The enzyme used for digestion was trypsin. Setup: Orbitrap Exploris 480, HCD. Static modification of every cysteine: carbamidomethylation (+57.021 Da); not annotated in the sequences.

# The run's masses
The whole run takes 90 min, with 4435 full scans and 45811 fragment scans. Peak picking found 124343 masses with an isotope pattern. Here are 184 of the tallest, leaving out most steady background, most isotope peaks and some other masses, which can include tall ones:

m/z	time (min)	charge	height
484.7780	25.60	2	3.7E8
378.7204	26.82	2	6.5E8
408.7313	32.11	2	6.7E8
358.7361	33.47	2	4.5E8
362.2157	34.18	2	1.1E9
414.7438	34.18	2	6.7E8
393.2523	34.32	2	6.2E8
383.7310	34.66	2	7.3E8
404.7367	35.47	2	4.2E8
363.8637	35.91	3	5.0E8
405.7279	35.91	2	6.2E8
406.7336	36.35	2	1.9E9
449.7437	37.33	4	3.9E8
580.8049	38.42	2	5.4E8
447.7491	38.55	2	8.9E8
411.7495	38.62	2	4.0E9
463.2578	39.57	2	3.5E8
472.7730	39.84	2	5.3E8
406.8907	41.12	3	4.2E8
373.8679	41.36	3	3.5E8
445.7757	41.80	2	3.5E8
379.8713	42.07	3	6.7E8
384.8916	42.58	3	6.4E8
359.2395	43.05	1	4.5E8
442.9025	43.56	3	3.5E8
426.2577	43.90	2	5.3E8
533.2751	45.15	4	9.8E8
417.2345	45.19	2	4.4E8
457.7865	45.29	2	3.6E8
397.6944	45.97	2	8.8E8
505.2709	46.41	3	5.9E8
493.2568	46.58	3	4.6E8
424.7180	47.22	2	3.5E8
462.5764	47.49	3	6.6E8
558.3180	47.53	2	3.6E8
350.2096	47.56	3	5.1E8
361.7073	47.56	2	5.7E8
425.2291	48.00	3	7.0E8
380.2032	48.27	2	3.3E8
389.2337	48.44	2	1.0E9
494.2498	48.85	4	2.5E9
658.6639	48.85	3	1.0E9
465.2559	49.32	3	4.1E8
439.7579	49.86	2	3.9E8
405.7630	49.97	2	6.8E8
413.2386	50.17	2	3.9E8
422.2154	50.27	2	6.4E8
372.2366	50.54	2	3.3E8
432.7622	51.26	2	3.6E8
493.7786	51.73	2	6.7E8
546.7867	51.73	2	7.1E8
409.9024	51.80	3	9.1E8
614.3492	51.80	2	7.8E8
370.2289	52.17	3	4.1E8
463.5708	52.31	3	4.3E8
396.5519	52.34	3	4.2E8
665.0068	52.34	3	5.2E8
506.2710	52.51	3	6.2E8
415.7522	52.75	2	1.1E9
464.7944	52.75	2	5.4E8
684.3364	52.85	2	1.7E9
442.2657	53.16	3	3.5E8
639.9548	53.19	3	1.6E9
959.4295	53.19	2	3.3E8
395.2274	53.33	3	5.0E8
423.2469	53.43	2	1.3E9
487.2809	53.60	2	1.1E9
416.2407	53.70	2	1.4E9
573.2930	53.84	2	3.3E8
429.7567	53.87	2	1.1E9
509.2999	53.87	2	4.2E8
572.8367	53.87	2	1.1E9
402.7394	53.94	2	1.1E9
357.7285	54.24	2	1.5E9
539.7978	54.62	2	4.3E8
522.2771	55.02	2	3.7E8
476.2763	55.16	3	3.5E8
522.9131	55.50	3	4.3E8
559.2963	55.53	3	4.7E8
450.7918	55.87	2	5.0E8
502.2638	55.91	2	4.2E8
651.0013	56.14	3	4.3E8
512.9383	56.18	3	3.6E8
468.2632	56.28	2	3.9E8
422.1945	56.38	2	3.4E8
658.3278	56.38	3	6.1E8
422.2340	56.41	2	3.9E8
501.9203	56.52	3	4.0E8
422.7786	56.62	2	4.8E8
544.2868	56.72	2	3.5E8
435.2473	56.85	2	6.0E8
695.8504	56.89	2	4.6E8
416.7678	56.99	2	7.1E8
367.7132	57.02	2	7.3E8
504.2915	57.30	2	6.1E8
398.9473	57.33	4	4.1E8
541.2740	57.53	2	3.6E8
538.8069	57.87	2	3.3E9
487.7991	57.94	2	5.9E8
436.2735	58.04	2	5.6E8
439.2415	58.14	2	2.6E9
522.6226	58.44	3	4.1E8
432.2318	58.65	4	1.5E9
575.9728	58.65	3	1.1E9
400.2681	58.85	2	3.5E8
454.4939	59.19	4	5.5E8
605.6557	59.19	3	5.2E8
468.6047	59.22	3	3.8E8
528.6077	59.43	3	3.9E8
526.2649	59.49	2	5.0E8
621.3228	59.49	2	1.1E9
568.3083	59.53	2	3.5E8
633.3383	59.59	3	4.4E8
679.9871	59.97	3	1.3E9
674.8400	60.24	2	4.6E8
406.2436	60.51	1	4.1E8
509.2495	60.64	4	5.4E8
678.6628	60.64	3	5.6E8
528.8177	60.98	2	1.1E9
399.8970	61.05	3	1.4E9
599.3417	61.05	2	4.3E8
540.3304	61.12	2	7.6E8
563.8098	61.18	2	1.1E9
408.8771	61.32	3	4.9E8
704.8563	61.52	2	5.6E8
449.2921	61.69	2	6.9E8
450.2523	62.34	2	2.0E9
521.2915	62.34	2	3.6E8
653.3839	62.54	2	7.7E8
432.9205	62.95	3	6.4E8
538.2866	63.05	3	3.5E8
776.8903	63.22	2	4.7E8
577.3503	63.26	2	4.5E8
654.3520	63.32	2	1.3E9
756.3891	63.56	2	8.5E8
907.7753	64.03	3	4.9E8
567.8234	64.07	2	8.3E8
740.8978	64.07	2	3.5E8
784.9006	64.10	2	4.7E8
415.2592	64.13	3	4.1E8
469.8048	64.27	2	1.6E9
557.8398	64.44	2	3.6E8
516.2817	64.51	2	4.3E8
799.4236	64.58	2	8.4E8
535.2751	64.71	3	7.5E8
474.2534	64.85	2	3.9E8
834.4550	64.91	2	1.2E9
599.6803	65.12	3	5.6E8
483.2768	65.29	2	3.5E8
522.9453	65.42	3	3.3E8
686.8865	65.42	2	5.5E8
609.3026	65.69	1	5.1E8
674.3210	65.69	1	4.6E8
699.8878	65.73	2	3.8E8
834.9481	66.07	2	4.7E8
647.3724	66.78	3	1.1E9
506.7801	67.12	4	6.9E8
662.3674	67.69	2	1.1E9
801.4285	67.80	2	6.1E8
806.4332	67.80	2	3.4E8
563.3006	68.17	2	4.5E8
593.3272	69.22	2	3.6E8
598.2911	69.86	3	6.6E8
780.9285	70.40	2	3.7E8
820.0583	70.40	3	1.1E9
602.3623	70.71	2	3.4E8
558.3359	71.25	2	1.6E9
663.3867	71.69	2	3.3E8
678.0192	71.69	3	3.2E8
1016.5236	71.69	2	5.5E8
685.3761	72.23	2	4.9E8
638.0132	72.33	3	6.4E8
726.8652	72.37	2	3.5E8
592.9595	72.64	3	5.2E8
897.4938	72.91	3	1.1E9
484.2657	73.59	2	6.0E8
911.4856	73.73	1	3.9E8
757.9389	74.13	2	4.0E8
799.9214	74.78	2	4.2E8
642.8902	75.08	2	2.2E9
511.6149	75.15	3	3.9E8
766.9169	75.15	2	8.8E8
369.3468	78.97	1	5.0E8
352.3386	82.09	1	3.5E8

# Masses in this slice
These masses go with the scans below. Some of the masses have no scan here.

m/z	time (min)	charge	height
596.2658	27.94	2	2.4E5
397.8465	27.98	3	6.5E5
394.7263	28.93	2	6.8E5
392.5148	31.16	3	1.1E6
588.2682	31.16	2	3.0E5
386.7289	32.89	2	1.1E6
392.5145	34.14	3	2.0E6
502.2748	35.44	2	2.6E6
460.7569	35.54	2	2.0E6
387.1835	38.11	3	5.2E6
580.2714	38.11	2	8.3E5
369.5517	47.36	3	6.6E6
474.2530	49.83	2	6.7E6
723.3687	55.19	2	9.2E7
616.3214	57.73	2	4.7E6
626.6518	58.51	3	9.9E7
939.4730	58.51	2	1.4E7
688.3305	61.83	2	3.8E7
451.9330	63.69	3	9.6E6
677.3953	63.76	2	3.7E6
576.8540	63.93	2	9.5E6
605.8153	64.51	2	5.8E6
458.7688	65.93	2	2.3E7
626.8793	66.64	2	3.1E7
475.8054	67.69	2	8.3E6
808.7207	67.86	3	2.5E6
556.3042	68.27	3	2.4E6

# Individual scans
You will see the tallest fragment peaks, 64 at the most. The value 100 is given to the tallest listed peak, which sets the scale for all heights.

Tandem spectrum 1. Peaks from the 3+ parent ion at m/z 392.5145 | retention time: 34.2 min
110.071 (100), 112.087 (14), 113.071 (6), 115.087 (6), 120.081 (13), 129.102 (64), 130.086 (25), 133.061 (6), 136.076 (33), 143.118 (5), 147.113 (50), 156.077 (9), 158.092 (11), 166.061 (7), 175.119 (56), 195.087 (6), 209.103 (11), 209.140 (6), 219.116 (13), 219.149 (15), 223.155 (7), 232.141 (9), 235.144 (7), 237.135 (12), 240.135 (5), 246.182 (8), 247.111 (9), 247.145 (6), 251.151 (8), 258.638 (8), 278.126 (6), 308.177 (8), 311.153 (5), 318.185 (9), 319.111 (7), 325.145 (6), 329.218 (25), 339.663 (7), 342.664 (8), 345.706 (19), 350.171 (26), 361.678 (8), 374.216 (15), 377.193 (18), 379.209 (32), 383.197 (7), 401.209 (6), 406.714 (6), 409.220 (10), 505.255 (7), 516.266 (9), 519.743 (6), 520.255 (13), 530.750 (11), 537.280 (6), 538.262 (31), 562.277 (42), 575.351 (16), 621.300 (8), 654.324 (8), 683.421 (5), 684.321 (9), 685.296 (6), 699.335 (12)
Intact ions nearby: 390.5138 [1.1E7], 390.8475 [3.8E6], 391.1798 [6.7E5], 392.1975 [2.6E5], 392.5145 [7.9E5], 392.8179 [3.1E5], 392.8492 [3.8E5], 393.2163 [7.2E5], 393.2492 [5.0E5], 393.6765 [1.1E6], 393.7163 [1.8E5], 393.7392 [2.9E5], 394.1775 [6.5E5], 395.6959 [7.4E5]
First choice: M[Oxidation]SEIHGMAQR
Estimated confidence: confident
Fragment ions:
110.071,imm. H
112.087,imm. R-NH3
158.092,y1-NH3+
175.119,y1+
350.171,y6++
374.216,y3+
406.714,y7++
505.255,y4+
562.277,y5+
699.335,y6+

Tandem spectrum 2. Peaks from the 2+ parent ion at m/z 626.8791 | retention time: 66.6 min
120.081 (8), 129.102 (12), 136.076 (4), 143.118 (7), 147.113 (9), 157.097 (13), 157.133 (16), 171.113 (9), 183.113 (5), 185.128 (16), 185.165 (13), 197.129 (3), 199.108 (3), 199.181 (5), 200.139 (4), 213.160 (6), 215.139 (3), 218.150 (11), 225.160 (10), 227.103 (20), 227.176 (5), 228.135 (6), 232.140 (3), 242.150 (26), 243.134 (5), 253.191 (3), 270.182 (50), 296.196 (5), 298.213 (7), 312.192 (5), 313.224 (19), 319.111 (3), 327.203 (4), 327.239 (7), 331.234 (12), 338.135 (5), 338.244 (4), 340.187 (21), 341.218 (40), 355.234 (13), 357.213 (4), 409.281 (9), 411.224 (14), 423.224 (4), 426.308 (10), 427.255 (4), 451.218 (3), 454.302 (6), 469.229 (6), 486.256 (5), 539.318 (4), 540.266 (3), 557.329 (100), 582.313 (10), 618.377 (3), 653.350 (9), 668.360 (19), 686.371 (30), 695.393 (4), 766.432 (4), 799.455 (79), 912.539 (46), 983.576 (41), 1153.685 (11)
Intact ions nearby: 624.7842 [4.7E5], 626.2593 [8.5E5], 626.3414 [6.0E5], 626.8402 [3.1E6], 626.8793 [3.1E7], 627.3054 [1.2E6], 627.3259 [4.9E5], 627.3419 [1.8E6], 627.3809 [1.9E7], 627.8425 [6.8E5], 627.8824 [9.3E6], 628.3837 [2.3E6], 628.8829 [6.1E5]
First choice: VGLAILEPEIAK
Estimated confidence: confident
Fragment ions:
129.102,a2+
143.118,internal GL-CO
147.113,y1+
157.097,b2+
157.133,internal LA-CO
171.113,internal GL
185.128,internal LA
199.108,internal EP-CO
199.181,internal IL-CO
200.139,y2-H2O+
215.139,internal LE-CO
218.150,y2+
227.103,internal EP
227.176,internal IL
242.150,internal GLA
243.134,internal LE
270.182,b3+
298.213,internal LAI
313.224,y3-H2O+
331.234,y3+
340.187,internal LEP
341.218,b4+
355.234,internal GLAI
411.224,internal PEIA
426.308,a5+
427.255,internal AILE
454.302,b5+
469.229,internal LEPE
539.318,y5-H2O+
557.329,y5+
668.360,y6-H2O+
686.371,y6+
799.455,y7+
912.539,y8+
983.576,y9+
1153.685,y11+

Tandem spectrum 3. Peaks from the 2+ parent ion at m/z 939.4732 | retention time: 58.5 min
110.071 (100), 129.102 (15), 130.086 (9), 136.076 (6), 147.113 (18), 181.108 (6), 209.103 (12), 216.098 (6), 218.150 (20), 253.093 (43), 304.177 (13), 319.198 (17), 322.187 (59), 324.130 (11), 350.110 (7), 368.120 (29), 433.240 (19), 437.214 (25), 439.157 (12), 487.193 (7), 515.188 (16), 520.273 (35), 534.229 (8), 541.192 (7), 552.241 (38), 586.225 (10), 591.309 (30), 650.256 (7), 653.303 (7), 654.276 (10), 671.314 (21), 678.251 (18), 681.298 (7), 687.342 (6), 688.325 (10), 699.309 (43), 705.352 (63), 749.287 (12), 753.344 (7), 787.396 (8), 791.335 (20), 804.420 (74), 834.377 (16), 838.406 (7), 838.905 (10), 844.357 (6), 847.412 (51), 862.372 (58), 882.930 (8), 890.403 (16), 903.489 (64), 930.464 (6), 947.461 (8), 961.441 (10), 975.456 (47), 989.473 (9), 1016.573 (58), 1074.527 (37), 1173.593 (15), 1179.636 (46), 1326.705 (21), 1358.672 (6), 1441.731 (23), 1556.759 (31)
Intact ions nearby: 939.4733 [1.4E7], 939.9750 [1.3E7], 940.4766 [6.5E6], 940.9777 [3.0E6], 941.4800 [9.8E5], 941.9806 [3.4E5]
First choice: LAHDDFYLVVNASNTAK
Estimated confidence: confident
Fragment ions:
110.071,imm. H
129.102,y1-H2O+
130.086,y1-NH3+
136.076,imm. Y
147.113,y1+
181.108,internal AH-CO
209.103,internal AH
216.098,internal NT
218.150,y2+
253.093,internal HD
304.177,b3-H2O+
319.198,y3+
322.187,b3+
324.130,internal AHD
368.120,internal HDD
433.240,y4+
437.214,b4+
439.157,internal AHDD
515.188,internal HDDF
520.273,y5+
534.229,b5-H2O+
541.192,internal DDFY
552.241,b5+
591.309,y6+
671.314,a6+
681.298,b6-H2O+
687.342,y7-H2O+
688.325,y7-NH3+
699.309,b6+
705.352,y7+
787.396,y8-NH3+
804.420,y8+
834.377,a7+
838.406,y15-H2O++
838.905,y15-NH3++
844.357,b7-H2O+
847.412,y15++
862.372,b7+
882.930,y16++
903.489,y9+
930.464,prec-H2O++
947.461,a8+
975.456,b8+
1016.573,y10+
1074.527,b9+
1173.593,b10+
1179.636,y11+
1326.705,y12+
1358.672,b12+
1441.731,y13+
1556.759,y14+

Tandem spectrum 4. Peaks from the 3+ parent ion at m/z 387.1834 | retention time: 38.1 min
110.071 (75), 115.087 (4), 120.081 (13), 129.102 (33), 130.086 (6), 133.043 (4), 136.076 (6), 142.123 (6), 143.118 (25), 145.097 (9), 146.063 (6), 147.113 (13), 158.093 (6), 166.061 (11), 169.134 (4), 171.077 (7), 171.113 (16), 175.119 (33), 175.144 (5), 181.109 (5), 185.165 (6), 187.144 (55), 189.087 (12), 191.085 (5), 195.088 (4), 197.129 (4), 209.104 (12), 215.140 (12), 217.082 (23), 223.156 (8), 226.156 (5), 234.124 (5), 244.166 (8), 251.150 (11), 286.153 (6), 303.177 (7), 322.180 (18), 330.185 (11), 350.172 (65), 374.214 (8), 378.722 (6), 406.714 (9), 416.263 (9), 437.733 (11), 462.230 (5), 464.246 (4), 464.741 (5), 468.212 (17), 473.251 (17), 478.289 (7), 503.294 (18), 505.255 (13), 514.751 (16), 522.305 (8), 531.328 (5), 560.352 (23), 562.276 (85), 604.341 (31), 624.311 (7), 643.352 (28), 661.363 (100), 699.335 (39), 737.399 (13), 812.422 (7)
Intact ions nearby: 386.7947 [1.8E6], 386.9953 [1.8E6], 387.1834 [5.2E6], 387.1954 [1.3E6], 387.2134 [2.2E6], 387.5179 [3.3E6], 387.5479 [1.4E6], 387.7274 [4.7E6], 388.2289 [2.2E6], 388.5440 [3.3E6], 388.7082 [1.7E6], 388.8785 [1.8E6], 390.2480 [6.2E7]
Compared with scan 1, this peptide measures about 15.99 Da lighter. Recurring here: that scan's y1+, y3+, y4+, y5+, y6+, y6++ and y7++.
First choice: MSEIHGMAQR
Estimated confidence: confident
Fragment ions:
110.071,imm. H
158.093,y1-NH3+
175.119,y1+
191.085,a2+
286.153,y2-NH3+
303.177,y2+
350.172,y6++
374.214,y3+
406.714,y7++
462.230,y8-H2O++
505.255,y4+
514.751,y9++
562.276,y5+
699.335,y6+
812.422,y7+

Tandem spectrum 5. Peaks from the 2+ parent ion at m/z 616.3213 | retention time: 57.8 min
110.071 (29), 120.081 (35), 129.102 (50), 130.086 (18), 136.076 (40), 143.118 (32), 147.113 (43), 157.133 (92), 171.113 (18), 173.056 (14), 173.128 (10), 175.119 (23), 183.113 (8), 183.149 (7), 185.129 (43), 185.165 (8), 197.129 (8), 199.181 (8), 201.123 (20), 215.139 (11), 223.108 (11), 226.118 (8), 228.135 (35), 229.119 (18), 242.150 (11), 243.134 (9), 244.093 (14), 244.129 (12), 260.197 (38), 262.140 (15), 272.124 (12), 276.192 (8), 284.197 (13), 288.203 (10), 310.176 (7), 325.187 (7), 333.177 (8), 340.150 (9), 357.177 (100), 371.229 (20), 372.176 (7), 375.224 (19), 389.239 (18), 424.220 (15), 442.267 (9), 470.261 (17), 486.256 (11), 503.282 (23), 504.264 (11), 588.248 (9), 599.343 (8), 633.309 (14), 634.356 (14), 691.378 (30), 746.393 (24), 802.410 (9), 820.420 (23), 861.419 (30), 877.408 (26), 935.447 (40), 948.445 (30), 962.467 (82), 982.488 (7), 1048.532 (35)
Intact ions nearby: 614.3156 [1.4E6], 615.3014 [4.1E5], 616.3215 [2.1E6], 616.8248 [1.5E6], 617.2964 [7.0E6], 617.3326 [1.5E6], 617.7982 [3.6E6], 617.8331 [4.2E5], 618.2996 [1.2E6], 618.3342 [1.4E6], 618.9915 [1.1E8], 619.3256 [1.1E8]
First choice: GLIAGMNEIADK
Estimated confidence: confident
Fragment ions:
129.102,y1-H2O+
130.086,y1-NH3+
143.118,a2+
147.113,y1+
171.113,b2+
244.129,y2-H2O+
262.140,y2+
284.197,b3+
333.177,y3+
877.408,y8+
948.445,y9+
Apparently also in the isolation window: DGVTDLEELDK [z=2] - b2+ 173.056, b3+ 272.124, y3+ 375.224, y4+ 504.264, y5+ 633.309, y6+ 746.393, y7+ 861.419, y8+ 962.467

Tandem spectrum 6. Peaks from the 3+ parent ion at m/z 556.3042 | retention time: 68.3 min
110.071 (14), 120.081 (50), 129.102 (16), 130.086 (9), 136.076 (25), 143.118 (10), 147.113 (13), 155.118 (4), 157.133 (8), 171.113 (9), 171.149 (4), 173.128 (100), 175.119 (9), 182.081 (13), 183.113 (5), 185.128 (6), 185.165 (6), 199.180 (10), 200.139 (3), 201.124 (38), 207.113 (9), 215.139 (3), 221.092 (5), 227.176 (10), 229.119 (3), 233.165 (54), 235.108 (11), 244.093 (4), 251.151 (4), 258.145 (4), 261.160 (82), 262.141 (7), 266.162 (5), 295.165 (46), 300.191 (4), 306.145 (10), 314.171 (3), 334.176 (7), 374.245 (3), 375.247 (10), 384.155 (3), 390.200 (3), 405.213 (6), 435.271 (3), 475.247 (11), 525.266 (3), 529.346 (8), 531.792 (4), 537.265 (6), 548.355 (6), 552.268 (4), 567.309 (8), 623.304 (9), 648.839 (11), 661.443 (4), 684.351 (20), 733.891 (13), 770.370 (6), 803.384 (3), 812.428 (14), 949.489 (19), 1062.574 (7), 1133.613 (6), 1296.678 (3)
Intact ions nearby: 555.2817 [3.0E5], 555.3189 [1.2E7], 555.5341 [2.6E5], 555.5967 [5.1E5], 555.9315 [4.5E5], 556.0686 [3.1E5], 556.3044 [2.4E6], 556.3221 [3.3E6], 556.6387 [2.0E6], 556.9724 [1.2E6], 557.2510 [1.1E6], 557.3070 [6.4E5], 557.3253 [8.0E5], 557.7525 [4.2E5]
First choice: SLVAYAIHKFFQDK
Estimated confidence: confident
Fragment ions:
110.071,imm. H
120.081,imm. F
129.102,y1-H2O+
130.086,y1-NH3+
136.076,imm. Y
143.118,internal VA-CO
147.113,y1+
157.133,internal AI-CO
171.113,internal VA
173.128,a2+
183.113,b2-H2O+
185.128,internal AI
201.124,b2+
207.113,internal AY-CO
235.108,internal AY
244.093,internal QD
251.151,internal IH
262.141,y2+
266.162,internal HK
300.191,b3+
306.145,internal AYA
334.176,internal VAY
390.200,y3+
405.213,internal VAYA
475.247,y7++
531.792,y8++
537.265,y4+
567.309,y9++
648.839,y10++
684.351,y11++
733.891,y12++
812.428,y6+
949.489,y7+
1062.574,y8+
1133.613,y9+
1296.678,y10+

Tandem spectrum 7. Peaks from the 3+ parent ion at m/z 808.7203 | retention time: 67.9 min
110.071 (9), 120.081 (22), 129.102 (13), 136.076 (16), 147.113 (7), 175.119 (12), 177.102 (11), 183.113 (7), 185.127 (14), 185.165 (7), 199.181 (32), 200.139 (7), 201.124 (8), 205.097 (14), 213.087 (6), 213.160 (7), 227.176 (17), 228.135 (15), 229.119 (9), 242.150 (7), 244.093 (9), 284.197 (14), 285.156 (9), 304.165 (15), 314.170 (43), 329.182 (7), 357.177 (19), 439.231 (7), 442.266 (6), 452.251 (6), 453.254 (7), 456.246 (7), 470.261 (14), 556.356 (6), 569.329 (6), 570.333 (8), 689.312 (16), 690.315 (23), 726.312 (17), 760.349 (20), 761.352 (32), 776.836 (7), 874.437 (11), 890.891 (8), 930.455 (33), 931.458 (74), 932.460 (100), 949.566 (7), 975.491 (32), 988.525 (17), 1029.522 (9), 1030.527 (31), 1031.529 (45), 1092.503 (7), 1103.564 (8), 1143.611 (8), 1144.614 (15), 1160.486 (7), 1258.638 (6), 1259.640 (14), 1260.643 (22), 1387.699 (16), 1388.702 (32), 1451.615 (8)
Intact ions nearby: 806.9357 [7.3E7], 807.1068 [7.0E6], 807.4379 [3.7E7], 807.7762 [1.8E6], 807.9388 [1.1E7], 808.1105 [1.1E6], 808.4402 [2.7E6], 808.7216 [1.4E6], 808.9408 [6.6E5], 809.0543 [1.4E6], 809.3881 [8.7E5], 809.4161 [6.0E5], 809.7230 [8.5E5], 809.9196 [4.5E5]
First choice: GFVINILDTPGHQDFSEDTYR
Estimated confidence: fairly confident
Fragment ions:
110.071,imm. H
120.081,imm. F
136.076,imm. Y
175.119,y1+
177.102,a2+
205.097,b2+
304.165,b3+
439.231,y3+
726.312,y12++
776.836,y13++
890.891,y15++
1160.486,y9+
1451.615,y12+

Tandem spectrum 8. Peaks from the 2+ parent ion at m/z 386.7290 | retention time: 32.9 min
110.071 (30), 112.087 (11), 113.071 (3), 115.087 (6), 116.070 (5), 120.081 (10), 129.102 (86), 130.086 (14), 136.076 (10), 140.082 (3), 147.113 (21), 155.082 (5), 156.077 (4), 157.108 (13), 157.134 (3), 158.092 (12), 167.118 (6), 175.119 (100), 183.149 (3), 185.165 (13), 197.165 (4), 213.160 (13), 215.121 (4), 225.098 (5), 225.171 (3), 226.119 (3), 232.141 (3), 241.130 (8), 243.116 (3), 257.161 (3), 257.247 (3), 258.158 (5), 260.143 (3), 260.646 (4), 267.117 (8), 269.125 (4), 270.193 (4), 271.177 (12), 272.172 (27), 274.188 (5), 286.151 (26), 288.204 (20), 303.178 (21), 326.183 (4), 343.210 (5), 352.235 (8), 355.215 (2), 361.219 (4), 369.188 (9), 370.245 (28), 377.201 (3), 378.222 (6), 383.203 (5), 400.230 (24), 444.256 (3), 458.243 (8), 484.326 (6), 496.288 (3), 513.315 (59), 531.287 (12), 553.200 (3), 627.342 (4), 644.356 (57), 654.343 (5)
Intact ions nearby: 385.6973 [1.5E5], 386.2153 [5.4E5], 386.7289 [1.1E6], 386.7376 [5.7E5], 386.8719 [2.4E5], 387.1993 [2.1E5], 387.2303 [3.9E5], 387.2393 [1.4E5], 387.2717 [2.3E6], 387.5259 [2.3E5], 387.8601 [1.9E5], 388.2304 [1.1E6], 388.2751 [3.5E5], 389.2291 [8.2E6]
First choice: KMLGPAR
Estimated confidence: confident
Fragment ions:
112.087,imm. R-NH3
157.108,y1-H2O+
158.092,y1-NH3+
175.119,y1+
226.119,internal GPA
243.116,b2-NH3+
257.161,y5++
260.143,b2+
326.183,y3-NH3+
343.210,y3+
355.215,b3-H2O+
383.203,y4-NH3+
400.230,y4+
496.288,y5-NH3+
513.315,y5+
644.356,y6+

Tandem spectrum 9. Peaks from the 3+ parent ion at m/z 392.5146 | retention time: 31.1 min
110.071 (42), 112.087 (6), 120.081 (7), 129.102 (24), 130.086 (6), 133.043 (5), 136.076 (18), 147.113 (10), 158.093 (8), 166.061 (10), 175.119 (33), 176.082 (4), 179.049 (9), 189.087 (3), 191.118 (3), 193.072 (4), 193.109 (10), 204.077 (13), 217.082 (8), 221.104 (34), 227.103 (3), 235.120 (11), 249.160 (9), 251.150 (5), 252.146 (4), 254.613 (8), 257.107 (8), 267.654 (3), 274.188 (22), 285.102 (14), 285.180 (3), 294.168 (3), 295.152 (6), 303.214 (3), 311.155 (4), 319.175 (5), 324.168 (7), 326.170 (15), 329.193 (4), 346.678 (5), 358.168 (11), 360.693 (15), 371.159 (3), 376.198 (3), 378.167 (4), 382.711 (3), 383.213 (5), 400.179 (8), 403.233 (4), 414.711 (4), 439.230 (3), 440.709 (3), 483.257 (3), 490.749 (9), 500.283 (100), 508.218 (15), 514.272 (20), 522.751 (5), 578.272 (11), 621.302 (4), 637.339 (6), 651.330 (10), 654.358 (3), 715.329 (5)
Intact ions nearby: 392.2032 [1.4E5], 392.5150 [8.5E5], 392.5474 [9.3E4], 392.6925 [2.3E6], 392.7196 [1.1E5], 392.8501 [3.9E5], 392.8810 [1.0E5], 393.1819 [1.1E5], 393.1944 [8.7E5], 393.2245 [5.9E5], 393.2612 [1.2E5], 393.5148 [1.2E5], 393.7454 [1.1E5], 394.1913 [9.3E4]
Against scan 4, this peptide measures about 15.99 Da heavier. Shared peaks include scan 4's y1+. Shifted by that mass, divided by the ion's charge: that scan's y5+ to 578.272, y6+ to 715.329, y6++ to 358.168, y7++ to 414.711, y9++ to 522.751.
First choice: MSEIHGM[Oxidation]AQR
Estimated confidence: confident
Fragment ions:
110.071,imm. H
112.087,imm. R-NH3
158.093,y1-NH3+
175.119,y1+
326.170,y6-CH4SO++
358.168,y6++
382.711,y7-CH4SO++
414.711,y7++
490.749,y9-CH4SO++
514.272,y5-CH4SO+
522.751,y9++
578.272,y5+
651.330,y6-CH4SO+
715.329,y6+

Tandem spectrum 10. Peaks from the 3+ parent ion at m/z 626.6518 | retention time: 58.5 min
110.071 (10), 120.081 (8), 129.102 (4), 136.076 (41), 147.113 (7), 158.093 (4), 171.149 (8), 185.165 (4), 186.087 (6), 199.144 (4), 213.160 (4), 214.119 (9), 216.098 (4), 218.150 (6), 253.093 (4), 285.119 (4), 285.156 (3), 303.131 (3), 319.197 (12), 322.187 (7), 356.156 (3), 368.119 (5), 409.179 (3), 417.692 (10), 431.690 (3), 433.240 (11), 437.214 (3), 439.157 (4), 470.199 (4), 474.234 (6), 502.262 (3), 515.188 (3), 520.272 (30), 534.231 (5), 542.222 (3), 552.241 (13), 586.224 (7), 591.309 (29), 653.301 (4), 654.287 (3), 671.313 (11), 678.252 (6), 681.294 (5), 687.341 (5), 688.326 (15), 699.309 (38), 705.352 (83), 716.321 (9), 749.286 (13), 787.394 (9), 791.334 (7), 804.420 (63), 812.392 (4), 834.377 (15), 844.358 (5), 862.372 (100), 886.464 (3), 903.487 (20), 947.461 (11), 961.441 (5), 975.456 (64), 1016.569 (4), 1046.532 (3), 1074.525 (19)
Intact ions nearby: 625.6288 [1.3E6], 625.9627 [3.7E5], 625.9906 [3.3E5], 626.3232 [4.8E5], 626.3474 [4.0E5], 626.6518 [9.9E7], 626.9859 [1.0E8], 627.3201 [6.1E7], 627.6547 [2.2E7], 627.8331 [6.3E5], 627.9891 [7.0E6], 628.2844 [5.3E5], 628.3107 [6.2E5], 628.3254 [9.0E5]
The same neutral mass as scan 3, in a different charge state and at about the same time. The peaks in common include that scan's y3+, y4+, y5+, y6+, y7+, y8+, y9+ and y10+.
First choice: LAHDDFYLVVNASNTAK
Estimated confidence: confident
Fragment ions:
110.071,imm. H
120.081,imm. F
129.102,y1-H2O+
136.076,imm. Y
147.113,y1+
158.093,internal NA-CO
171.149,internal VV-CO
185.165,internal LV-CO
186.087,internal NA
199.144,internal VV
213.160,internal LV
214.119,internal VN
216.098,internal NT
218.150,y2+
253.093,internal HD
285.119,internal SNT-H2O
285.156,internal VNA
303.131,internal SNT
319.197,y3+
322.187,b3+
368.119,internal HDD
431.690,b7++
433.240,y4+
437.214,b4+
439.157,internal AHDD
502.262,y5-H2O+
515.188,internal HDDF
520.272,y5+
534.231,b5-H2O+
552.241,b5+
591.309,y6+
671.313,a6+
681.294,b6-H2O+
687.341,y7-H2O+
688.326,y7-NH3+
699.309,b6+
705.352,y7+
787.394,y8-NH3+
804.420,y8+
834.377,a7+
844.358,b7-H2O+
862.372,b7+
886.464,y9-NH3+
903.487,y9+
947.461,a8+
975.456,b8+
1016.569,y10+
1046.532,a9+
1074.525,b9+

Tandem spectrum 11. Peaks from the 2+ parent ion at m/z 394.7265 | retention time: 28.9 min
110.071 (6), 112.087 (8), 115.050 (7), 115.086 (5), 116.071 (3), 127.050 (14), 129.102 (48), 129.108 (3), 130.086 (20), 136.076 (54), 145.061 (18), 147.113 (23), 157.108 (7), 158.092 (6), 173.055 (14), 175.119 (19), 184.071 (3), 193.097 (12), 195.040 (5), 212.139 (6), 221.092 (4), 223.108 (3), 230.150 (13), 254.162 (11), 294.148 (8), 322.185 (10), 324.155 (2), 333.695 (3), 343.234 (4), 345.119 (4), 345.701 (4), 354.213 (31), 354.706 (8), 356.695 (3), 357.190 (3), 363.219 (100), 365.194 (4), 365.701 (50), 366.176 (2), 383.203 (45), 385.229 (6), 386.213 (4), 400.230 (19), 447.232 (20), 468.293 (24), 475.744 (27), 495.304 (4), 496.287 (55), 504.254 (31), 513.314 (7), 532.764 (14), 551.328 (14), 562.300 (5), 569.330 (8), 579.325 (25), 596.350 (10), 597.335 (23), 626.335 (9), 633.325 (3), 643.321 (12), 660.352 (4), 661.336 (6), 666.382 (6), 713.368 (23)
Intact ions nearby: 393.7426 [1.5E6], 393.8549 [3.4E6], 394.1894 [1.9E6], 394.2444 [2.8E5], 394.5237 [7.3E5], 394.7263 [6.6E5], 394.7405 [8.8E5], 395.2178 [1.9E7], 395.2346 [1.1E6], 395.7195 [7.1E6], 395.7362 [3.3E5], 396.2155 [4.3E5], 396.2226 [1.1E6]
Against scan 8, this peptide measures about 16.00 Da heavier. The peaks in common include scan 8's y1+, y4+ and y5+. Shifted by that mass: scan 8's y6+ to 660.352.
First choice: KM[Oxidation]LGPAR
Estimated confidence: confident
Fragment ions:
112.087,imm. R-NH3
157.108,y1-H2O+
158.092,y1-NH3+
175.119,y1+
212.139,b2-CH4SO+
383.203,y4-NH3+
386.213,prec-NH3++
400.230,y4+
496.287,y5-NH3+
513.314,y5+
596.350,y6-CH4SO+
643.321,y6-NH3+
660.352,y6+

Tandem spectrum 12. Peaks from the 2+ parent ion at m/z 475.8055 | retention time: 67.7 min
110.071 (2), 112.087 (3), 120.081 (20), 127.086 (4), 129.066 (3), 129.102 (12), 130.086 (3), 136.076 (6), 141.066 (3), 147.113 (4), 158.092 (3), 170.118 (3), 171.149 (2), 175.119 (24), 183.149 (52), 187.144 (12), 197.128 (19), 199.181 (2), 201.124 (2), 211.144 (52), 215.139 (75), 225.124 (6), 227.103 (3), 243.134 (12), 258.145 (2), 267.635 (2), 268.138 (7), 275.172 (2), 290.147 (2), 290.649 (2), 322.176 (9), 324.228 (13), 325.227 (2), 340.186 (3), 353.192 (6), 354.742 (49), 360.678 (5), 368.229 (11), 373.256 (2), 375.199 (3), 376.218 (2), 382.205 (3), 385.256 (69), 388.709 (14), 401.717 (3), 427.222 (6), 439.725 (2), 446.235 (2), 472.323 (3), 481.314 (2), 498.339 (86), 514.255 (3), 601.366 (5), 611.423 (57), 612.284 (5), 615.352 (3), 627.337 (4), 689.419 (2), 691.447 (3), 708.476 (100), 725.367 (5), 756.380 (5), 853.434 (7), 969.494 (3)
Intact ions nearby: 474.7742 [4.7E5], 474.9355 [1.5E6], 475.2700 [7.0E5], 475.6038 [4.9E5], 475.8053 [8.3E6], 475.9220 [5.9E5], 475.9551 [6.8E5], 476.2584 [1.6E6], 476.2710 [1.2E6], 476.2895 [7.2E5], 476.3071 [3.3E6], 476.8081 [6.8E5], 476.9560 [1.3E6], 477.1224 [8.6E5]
First choice: EIPILPLR
Estimated confidence: leaning
Close rivals: ELPLLPLR, doubtful
Fragment ions, assuming the first:
112.087,imm. R-NH3
158.092,y1-NH3+
175.119,y1+
183.149,internal IP-CO
211.144,internal IP
215.139,a2+
225.124,b2-H2O+
243.134,b2+
322.176,b3-H2O+
324.228,internal IPI
340.186,b3+
354.742,y6++
368.229,y3-NH3+
385.256,y3+
481.314,y4-NH3+
498.339,y4+
611.423,y5+
691.447,y6-NH3+
708.476,y6+
Apparently also in the isolation window: KLEMIPLEVVVR [z=3] - y3+ 373.256, y4+ 472.323, y5+ 601.366, b5+ 615.352

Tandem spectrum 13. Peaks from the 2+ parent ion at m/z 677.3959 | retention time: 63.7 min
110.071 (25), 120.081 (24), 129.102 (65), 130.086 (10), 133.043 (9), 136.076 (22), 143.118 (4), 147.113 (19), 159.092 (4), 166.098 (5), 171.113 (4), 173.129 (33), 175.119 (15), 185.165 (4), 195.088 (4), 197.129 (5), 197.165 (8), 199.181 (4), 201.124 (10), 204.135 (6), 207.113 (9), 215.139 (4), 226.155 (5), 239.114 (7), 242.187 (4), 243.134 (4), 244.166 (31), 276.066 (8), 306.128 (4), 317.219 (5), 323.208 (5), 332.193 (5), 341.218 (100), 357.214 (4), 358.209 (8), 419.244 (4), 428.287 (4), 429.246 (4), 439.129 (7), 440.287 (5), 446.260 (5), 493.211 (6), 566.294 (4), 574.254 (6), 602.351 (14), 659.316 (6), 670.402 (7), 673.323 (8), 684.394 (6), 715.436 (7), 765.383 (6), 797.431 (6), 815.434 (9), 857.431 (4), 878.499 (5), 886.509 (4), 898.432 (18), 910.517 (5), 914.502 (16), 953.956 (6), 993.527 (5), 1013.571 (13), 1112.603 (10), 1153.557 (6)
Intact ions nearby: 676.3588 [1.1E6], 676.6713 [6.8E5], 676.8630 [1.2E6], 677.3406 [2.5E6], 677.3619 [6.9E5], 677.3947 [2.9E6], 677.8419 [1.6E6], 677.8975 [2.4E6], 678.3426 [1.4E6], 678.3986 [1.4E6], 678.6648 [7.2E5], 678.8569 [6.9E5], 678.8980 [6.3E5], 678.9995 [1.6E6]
First choice: KIDVLDMVVPPK
Estimated confidence: confident
Fragment ions:
129.102,y1-H2O+
130.086,y1-NH3+
147.113,y1+
226.155,y2-H2O+
242.187,b2+
244.166,y2+
323.208,y3-H2O+
341.218,y3+
357.214,b3+
440.287,y4+
670.402,y6+
684.394,b6+
797.431,b7-H2O+
815.434,b7+
886.509,a8+
914.502,b8+
1013.571,b9+
1112.603,y10+

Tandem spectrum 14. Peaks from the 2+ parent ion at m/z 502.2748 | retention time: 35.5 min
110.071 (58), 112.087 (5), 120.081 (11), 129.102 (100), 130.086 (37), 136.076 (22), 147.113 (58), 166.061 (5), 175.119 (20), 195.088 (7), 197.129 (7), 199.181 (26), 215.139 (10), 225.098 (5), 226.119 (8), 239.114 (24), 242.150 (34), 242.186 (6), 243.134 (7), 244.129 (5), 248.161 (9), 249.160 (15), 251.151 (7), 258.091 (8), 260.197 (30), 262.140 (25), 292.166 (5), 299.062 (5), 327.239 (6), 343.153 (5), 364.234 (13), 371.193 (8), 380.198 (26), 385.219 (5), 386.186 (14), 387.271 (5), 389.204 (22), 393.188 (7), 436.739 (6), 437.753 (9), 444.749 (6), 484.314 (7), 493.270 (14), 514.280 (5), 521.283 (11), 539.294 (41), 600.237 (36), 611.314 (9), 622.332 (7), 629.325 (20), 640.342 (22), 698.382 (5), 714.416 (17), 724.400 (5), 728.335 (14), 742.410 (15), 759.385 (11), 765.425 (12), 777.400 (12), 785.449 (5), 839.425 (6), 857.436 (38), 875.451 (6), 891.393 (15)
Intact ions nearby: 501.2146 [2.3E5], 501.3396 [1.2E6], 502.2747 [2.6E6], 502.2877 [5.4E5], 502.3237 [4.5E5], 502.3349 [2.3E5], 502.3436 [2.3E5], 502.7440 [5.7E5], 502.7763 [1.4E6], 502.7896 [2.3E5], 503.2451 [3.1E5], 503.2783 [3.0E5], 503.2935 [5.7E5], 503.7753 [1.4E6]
First choice: EIRETIDK
Estimated confidence: leaning
Fragment ions:
112.087,imm. R-NH3
129.102,y1-H2O+
130.086,y1-NH3+
147.113,y1+
215.139,a2+
243.134,b2+
244.129,y2-H2O+
262.140,y2+
437.753,y7++
493.270,prec-H2O++
611.314,b5-H2O+
629.325,b5+
714.416,a6+
724.400,b6-H2O+
742.410,b6+
839.425,b7-H2O+
857.436,b7+

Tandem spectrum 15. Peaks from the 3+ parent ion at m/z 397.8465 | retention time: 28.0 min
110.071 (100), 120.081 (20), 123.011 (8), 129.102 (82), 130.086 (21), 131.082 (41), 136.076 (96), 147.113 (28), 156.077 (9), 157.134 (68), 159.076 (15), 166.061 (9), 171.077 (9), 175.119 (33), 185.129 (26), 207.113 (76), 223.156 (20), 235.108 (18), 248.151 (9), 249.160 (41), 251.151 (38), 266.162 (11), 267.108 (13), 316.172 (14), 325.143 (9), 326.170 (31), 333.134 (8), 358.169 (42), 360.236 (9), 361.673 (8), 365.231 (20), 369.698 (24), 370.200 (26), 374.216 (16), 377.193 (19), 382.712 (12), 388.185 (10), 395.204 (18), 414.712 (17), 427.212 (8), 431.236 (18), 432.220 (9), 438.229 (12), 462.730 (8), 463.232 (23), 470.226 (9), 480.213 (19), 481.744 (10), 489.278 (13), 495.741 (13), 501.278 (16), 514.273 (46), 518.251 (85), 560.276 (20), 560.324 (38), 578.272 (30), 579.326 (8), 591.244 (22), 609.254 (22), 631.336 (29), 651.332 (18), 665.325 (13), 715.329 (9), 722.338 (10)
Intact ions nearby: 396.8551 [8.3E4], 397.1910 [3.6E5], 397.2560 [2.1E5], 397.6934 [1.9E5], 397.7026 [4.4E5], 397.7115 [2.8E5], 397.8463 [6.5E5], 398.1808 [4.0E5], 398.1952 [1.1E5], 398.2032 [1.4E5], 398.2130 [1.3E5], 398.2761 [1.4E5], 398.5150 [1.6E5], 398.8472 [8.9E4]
Against scan 9, the neutral mass is about 16.00 Da heavier. The peaks in common include scan 9's y1+, y5+, y6+, y6++ and y7++.
First choice: M[Oxidation]SEIHGM[Oxidation]AQR
Estimated confidence: confident
Fragment ions:
110.071,imm. H
171.077,b2-CH4SO+
175.119,y1+
326.170,y6-CH4SO++
358.169,y6++
374.216,y3+
382.712,y7-CH4SO++
414.712,y7++
470.226,y8-H2O++
514.273,y5-CH4SO+
578.272,y5+
651.332,y6-CH4SO+
715.329,y6+

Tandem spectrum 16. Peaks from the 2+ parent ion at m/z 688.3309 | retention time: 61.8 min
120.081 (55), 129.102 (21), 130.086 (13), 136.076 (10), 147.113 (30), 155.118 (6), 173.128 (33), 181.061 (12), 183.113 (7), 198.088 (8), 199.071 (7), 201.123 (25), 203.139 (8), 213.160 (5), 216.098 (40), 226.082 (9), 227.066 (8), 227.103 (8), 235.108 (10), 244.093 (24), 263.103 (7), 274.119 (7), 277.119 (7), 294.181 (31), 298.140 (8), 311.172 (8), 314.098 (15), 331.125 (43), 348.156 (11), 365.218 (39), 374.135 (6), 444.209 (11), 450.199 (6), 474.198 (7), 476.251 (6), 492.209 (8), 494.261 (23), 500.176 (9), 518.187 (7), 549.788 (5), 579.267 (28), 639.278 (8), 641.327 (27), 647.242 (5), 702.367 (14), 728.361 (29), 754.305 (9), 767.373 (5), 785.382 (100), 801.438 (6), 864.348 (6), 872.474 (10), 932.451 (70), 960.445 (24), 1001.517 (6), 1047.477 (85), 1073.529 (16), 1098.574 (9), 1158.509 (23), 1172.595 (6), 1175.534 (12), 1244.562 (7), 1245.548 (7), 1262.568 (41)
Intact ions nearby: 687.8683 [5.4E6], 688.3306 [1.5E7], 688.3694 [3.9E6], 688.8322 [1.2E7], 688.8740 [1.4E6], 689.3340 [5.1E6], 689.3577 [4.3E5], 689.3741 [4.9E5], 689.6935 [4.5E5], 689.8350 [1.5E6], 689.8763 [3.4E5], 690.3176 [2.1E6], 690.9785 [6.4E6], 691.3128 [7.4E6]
First choice: ISQDFGSFEAFK
Estimated confidence: confident
Fragment ions:
120.081,imm. F
129.102,y1-H2O+
130.086,y1-NH3+
147.113,y1+
173.128,a2+
183.113,b2-H2O+
198.088,internal SQ-H2O
201.123,b2+
216.098,internal SQ
235.108,internal SF
244.093,internal QD
263.103,internal DF
277.119,internal FE
294.181,y2+
311.172,b3-H2O+
331.125,internal SQD
348.156,internal FEA
365.218,y3+
444.209,b4+
476.251,y4-H2O+
494.261,y4+
579.267,y10-H2O++
641.327,y5+
728.361,y6+
767.373,y7-H2O+
785.382,y7+
932.451,y8+
1047.477,y9+
1158.509,y10-NH3+
1175.534,y10+
1244.562,y11-H2O+
1245.548,y11-NH3+
1262.568,y11+
Apparently also in the isolation window: LYPEAVGWVAGGR [z=2] - y7+ 702.367, y8+ 801.438, y9+ 872.474, y10+ 1001.517, y11+ 1098.574

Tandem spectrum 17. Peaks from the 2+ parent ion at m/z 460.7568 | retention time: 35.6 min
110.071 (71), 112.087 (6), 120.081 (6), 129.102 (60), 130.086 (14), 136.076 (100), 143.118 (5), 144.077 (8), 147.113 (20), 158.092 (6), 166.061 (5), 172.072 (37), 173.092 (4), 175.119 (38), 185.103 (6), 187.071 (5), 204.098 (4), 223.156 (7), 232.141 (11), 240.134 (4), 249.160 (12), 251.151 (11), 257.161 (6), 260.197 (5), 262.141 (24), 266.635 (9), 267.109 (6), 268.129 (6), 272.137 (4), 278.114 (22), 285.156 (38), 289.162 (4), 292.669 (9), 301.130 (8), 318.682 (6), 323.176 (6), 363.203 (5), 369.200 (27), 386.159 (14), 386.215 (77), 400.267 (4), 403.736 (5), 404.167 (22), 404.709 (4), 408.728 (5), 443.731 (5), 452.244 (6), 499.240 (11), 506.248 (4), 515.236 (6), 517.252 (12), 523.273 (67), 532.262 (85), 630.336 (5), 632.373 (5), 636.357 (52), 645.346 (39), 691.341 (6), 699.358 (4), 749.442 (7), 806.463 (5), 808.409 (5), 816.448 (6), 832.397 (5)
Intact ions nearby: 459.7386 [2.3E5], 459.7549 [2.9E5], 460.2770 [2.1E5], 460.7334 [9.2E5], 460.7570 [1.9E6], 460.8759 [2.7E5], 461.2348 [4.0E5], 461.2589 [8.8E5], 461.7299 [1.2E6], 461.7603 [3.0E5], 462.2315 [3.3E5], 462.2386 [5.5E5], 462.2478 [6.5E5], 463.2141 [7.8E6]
First choice: NGLIHPNR
Estimated confidence: confident
Fragment ions:
110.071,imm. H
112.087,imm. R-NH3
144.077,a2+
158.092,y1-NH3+
172.072,b2+
175.119,y1+
223.156,internal IH-CO
251.151,internal IH
257.161,a3+
262.141,y4++
268.129,b3-NH3+
272.137,y2-NH3+
285.156,b3+
289.162,y2+
318.682,y5++
386.215,y3+
403.736,y7++
452.244,prec-NH3++
506.248,y4-NH3+
523.273,y4+
636.357,y5+
749.442,y6+
806.463,y7+
Apparently also in the isolation window: GGYIYHGR [z=2] - y2+ 232.141, b3+ 278.114, y3+ 369.200, y4+ 532.262, y5+ 645.346, y6+ 808.409

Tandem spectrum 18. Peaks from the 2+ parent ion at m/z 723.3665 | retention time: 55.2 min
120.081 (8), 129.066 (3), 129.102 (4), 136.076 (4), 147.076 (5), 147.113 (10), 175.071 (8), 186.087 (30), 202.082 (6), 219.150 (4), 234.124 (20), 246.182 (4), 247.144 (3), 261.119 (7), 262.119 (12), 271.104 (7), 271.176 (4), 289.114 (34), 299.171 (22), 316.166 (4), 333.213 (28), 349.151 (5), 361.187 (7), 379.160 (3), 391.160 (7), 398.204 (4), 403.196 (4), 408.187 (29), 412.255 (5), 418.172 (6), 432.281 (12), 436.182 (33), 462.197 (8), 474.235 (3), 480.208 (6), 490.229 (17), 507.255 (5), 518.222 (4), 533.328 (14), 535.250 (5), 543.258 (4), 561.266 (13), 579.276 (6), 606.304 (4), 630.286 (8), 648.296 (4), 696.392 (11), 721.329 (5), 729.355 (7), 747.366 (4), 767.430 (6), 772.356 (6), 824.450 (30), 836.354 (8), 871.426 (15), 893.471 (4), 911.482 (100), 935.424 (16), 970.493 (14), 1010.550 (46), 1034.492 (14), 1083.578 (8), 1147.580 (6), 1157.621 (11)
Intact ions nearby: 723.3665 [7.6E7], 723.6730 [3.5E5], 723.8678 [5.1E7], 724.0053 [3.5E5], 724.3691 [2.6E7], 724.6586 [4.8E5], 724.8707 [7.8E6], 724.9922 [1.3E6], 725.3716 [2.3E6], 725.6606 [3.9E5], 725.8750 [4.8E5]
First choice: SSNFVSGAYTVSVK
Estimated confidence: confident
Fragment ions:
120.081,imm. F
129.066,internal GA
129.102,y1-H2O+
136.076,imm. Y
147.076,a2+
147.113,y1+
175.071,b2+
202.082,internal SN
219.150,internal FV-CO
234.124,internal NF-CO
246.182,y2+
247.144,internal FV
261.119,a3+
262.119,internal NF
271.104,b3-H2O+
289.114,b3+
333.213,y3+
349.151,internal SNF
361.187,internal NFV
379.160,internal SGAY
408.187,a4+
418.172,b4-H2O+
432.281,y4+
436.182,b4+
507.255,a5+
518.222,b5-NH3+
533.328,y5+
535.250,b5+
696.392,y6+
767.430,y7+
824.450,y8+
893.471,y9-H2O+
911.482,y9+
1010.550,y10+
1157.621,y11+
Apparently also in the isolation window: ANILVVDDQM[Oxidation]GVR [z=2] - b2+ 186.087, b3+ 299.171, b4+ 412.255, y5+ 606.304, y6+ 721.329, y7+ 836.354, y8+ 935.424, y9+ 1034.492, y10+ 1147.580

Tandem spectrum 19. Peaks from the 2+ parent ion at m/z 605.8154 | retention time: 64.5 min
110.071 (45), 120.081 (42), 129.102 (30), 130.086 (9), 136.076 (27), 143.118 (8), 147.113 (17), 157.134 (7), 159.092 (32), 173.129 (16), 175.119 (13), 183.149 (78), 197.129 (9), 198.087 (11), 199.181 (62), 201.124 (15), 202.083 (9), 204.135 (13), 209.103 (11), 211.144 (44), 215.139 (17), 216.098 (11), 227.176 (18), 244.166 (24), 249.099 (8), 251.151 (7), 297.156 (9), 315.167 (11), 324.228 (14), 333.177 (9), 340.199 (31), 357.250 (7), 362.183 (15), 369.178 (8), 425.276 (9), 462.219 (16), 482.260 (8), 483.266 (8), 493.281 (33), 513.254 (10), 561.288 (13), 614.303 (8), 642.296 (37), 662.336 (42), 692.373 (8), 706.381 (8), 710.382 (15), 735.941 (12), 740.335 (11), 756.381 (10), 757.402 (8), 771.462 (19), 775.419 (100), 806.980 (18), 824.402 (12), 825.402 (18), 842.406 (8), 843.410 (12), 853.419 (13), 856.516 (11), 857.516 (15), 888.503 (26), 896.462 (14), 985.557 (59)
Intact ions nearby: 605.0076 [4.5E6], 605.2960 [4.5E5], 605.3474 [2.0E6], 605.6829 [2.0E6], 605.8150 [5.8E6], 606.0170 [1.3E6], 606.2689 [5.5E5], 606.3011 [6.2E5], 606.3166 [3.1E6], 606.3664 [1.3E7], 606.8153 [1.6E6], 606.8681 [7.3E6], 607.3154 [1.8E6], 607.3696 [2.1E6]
First choice: QSVWEQIHAL
Estimated confidence: leaning
Fragment ions:
110.071,imm. H
159.092,imm. W
198.087,b2-H2O+
216.098,b2+
297.156,b3-H2O+
315.167,b3+
340.199,y3+
692.373,y6-H2O+
710.382,y6+
740.335,b6-H2O+
853.419,b7-H2O+
896.462,y7+

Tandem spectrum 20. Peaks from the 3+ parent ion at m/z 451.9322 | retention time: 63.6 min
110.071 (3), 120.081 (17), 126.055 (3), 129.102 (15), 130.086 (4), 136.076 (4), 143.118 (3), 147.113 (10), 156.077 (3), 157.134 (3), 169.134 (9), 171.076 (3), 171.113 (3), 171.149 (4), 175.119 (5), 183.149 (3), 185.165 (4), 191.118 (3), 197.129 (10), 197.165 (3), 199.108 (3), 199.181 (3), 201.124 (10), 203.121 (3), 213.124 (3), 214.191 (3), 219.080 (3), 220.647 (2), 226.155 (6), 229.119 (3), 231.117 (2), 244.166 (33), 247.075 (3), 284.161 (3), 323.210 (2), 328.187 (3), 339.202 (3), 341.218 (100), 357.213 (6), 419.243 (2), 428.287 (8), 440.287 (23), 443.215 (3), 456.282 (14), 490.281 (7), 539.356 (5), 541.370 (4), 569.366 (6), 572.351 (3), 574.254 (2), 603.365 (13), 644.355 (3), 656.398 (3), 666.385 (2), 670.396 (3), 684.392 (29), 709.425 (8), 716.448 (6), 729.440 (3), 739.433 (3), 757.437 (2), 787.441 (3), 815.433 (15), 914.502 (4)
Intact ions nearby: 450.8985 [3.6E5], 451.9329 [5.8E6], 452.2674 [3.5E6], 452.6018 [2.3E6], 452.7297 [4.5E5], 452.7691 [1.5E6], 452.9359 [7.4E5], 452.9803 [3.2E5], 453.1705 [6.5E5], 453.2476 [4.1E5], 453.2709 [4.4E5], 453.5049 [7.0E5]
The same neutral mass as scan 13, at another charge and at about the same time. The peaks in common include scan 13's b6+, b7+, b8+, y1+, y2+, y3+, y4+ and y6+.
First choice: KIDVLDMVVPPK
Estimated confidence: confident
Fragment ions:
129.102,y1-H2O+
130.086,y1-NH3+
147.113,y1+
169.134,internal VP-CO
171.113,y3++
197.129,internal VP
201.124,internal ID-CO
203.121,internal MV-CO
214.191,a2+
219.080,internal DM-CO
220.647,y4++
226.155,y2-H2O+
229.119,internal ID
231.117,internal MV
244.166,y2+
247.075,internal DM
323.210,y3-H2O+
328.187,internal IDV
339.202,b3-H2O+
341.218,y3+
357.213,b3+
428.287,a4+
440.287,y4+
443.215,internal DVLD
456.282,b4+
490.281,y9-H2O++
539.356,y5+
541.370,a5+
569.366,b5+
656.398,a6+
666.385,b6-H2O+
670.396,y6+
684.392,b6+
787.441,a7+
815.433,b7+
914.502,b8+

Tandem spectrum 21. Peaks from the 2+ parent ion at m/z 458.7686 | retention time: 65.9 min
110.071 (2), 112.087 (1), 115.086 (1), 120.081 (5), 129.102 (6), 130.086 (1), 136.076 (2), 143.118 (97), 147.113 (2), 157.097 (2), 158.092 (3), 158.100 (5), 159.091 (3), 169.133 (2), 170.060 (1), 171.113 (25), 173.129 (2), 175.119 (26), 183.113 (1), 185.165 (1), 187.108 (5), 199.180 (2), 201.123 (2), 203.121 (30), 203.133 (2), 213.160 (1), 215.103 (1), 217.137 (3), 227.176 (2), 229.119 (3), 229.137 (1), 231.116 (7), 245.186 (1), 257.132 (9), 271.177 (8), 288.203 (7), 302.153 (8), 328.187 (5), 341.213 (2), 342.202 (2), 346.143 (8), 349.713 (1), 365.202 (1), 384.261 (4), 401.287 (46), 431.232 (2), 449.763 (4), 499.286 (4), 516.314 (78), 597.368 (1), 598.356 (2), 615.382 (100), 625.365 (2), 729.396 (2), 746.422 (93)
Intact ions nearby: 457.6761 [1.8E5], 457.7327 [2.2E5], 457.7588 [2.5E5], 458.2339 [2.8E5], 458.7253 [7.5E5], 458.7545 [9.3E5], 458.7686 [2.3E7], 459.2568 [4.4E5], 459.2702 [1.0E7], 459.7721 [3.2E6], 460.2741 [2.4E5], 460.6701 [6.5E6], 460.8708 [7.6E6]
First choice: GLMVDLLR
Estimated confidence: confident
Fragment ions:
112.087,imm. R-NH3
143.118,a2+
158.092,y1-NH3+
171.113,b2+
175.119,y1+
187.108,internal VD-CO
199.180,internal LL-CO
201.123,internal DL-CO
203.121,internal MV-CO
215.103,internal VD
227.176,internal LL
229.119,internal DL
231.116,internal MV
271.177,y2-NH3+
288.203,y2+
302.153,b3+
328.187,internal VDL
342.202,internal DLL
346.143,internal MVD
365.202,y6-NH3++
384.261,y3-NH3+
401.287,y3+
449.763,prec-H2O++
499.286,y4-NH3+
516.314,y4+
597.368,y5-H2O+
598.356,y5-NH3+
615.382,y5+
729.396,y6-NH3+
746.422,y6+

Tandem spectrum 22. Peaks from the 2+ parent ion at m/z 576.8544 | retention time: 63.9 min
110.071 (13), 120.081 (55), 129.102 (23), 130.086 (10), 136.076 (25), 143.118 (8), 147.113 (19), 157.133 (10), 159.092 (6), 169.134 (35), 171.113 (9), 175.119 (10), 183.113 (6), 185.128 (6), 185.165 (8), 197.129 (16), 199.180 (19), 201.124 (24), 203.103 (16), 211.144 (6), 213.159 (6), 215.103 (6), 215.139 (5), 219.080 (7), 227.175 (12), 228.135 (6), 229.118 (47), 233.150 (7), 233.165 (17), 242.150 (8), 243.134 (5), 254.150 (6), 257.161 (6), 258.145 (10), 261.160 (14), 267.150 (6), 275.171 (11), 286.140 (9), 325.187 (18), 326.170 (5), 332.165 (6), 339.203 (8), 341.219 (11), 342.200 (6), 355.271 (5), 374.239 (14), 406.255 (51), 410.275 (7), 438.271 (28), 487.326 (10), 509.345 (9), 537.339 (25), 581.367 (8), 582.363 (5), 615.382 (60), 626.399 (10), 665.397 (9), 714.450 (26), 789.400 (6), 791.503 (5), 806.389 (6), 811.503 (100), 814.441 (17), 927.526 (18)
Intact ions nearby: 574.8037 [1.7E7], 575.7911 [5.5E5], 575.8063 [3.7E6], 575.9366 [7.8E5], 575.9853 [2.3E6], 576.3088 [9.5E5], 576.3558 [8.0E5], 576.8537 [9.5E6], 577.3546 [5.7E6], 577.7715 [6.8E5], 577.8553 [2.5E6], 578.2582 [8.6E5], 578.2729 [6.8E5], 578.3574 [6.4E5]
First choice: LDIPVGALVQK
Estimated confidence: confident
Fragment ions:
129.102,y1-H2O+
130.086,y1-NH3+
147.113,y1+
201.124,a2+
228.135,internal VGA
229.118,b2+
242.150,internal GAL
254.150,internal PVG
257.161,y2-H2O+
258.145,y2-NH3+
275.171,y2+
325.187,internal PVGA
326.170,internal DIP
341.219,internal LVQ
342.200,b3+
374.239,y3+
406.255,y8++
438.271,internal PVGAL
487.326,y4+
537.339,internal PVGALV
615.382,y6+
714.450,y7+
811.503,y8+

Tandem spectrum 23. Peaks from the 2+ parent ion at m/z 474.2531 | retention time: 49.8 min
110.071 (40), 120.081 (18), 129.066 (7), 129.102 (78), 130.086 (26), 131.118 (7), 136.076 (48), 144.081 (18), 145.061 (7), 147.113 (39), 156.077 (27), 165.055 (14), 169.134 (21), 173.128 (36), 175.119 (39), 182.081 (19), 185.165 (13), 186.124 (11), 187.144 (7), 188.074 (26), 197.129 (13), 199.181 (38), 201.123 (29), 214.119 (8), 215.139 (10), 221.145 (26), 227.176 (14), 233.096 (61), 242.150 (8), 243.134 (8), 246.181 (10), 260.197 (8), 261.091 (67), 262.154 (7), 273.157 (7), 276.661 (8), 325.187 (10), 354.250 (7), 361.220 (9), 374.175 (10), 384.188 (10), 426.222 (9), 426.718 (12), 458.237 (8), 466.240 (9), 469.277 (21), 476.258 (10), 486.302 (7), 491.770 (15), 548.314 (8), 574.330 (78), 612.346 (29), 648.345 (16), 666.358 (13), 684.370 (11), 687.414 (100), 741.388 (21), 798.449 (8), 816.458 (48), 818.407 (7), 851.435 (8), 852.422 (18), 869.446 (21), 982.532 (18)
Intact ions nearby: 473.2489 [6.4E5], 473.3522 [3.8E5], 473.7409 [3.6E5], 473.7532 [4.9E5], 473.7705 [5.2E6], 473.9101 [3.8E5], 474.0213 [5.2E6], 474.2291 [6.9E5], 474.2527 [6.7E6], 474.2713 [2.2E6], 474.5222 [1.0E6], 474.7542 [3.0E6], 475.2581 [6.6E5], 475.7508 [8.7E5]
First choice: MEIVNVSR
Estimated confidence: confident
Fragment ions:
175.119,y1+
233.096,a2+
261.091,b2+
262.154,y2+
361.220,y3+
374.175,b3+
458.237,y4-NH3+
574.330,y5+
687.414,y6+
798.449,y7-H2O+
816.458,y7+
Apparently also in the isolation window: SGKPVQSLIIQEHGGTLK [z=4] - b2+ 145.061, y1+ 147.113, y2+ 260.197, b3+ 273.157, b5+ 469.277, y6+ 612.346, b7+ 684.370, y7+ 741.388, y8+ 869.446, y9+ 982.532

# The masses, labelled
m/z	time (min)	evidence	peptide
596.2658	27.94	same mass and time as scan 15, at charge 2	M[Oxidation]SEIHGM[Oxidation]AQR
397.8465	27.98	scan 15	M[Oxidation]SEIHGM[Oxidation]AQR
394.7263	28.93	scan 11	KM[Oxidation]LGPAR
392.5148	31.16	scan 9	MSEIHGM[Oxidation]AQR
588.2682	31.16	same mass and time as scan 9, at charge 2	MSEIHGM[Oxidation]AQR
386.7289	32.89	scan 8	KMLGPAR
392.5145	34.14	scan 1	M[Oxidation]SEIHGMAQR
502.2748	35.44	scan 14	EIRETIDK (uncertain)
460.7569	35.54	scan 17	NGLIHPNR
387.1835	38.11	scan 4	MSEIHGMAQR
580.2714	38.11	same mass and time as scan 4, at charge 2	MSEIHGMAQR
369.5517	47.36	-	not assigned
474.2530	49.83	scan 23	MEIVNVSR
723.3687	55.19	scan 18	SSNFVSGAYTVSVK
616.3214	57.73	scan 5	GLIAGMNEIADK
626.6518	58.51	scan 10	LAHDDFYLVVNASNTAK
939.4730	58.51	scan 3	LAHDDFYLVVNASNTAK
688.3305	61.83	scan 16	ISQDFGSFEAFK
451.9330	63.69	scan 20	KIDVLDMVVPPK
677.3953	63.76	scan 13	KIDVLDMVVPPK
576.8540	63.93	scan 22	LDIPVGALVQK
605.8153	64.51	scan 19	QSVWEQIHAL (uncertain)
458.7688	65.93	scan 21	GLMVDLLR
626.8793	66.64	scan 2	VGLAILEPEIAK
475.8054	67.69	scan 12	EIPILPLR (I or L uncertain)
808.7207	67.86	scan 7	GFVINILDTPGHQDFSEDTYR
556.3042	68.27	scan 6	SLVAYAIHKFFQDK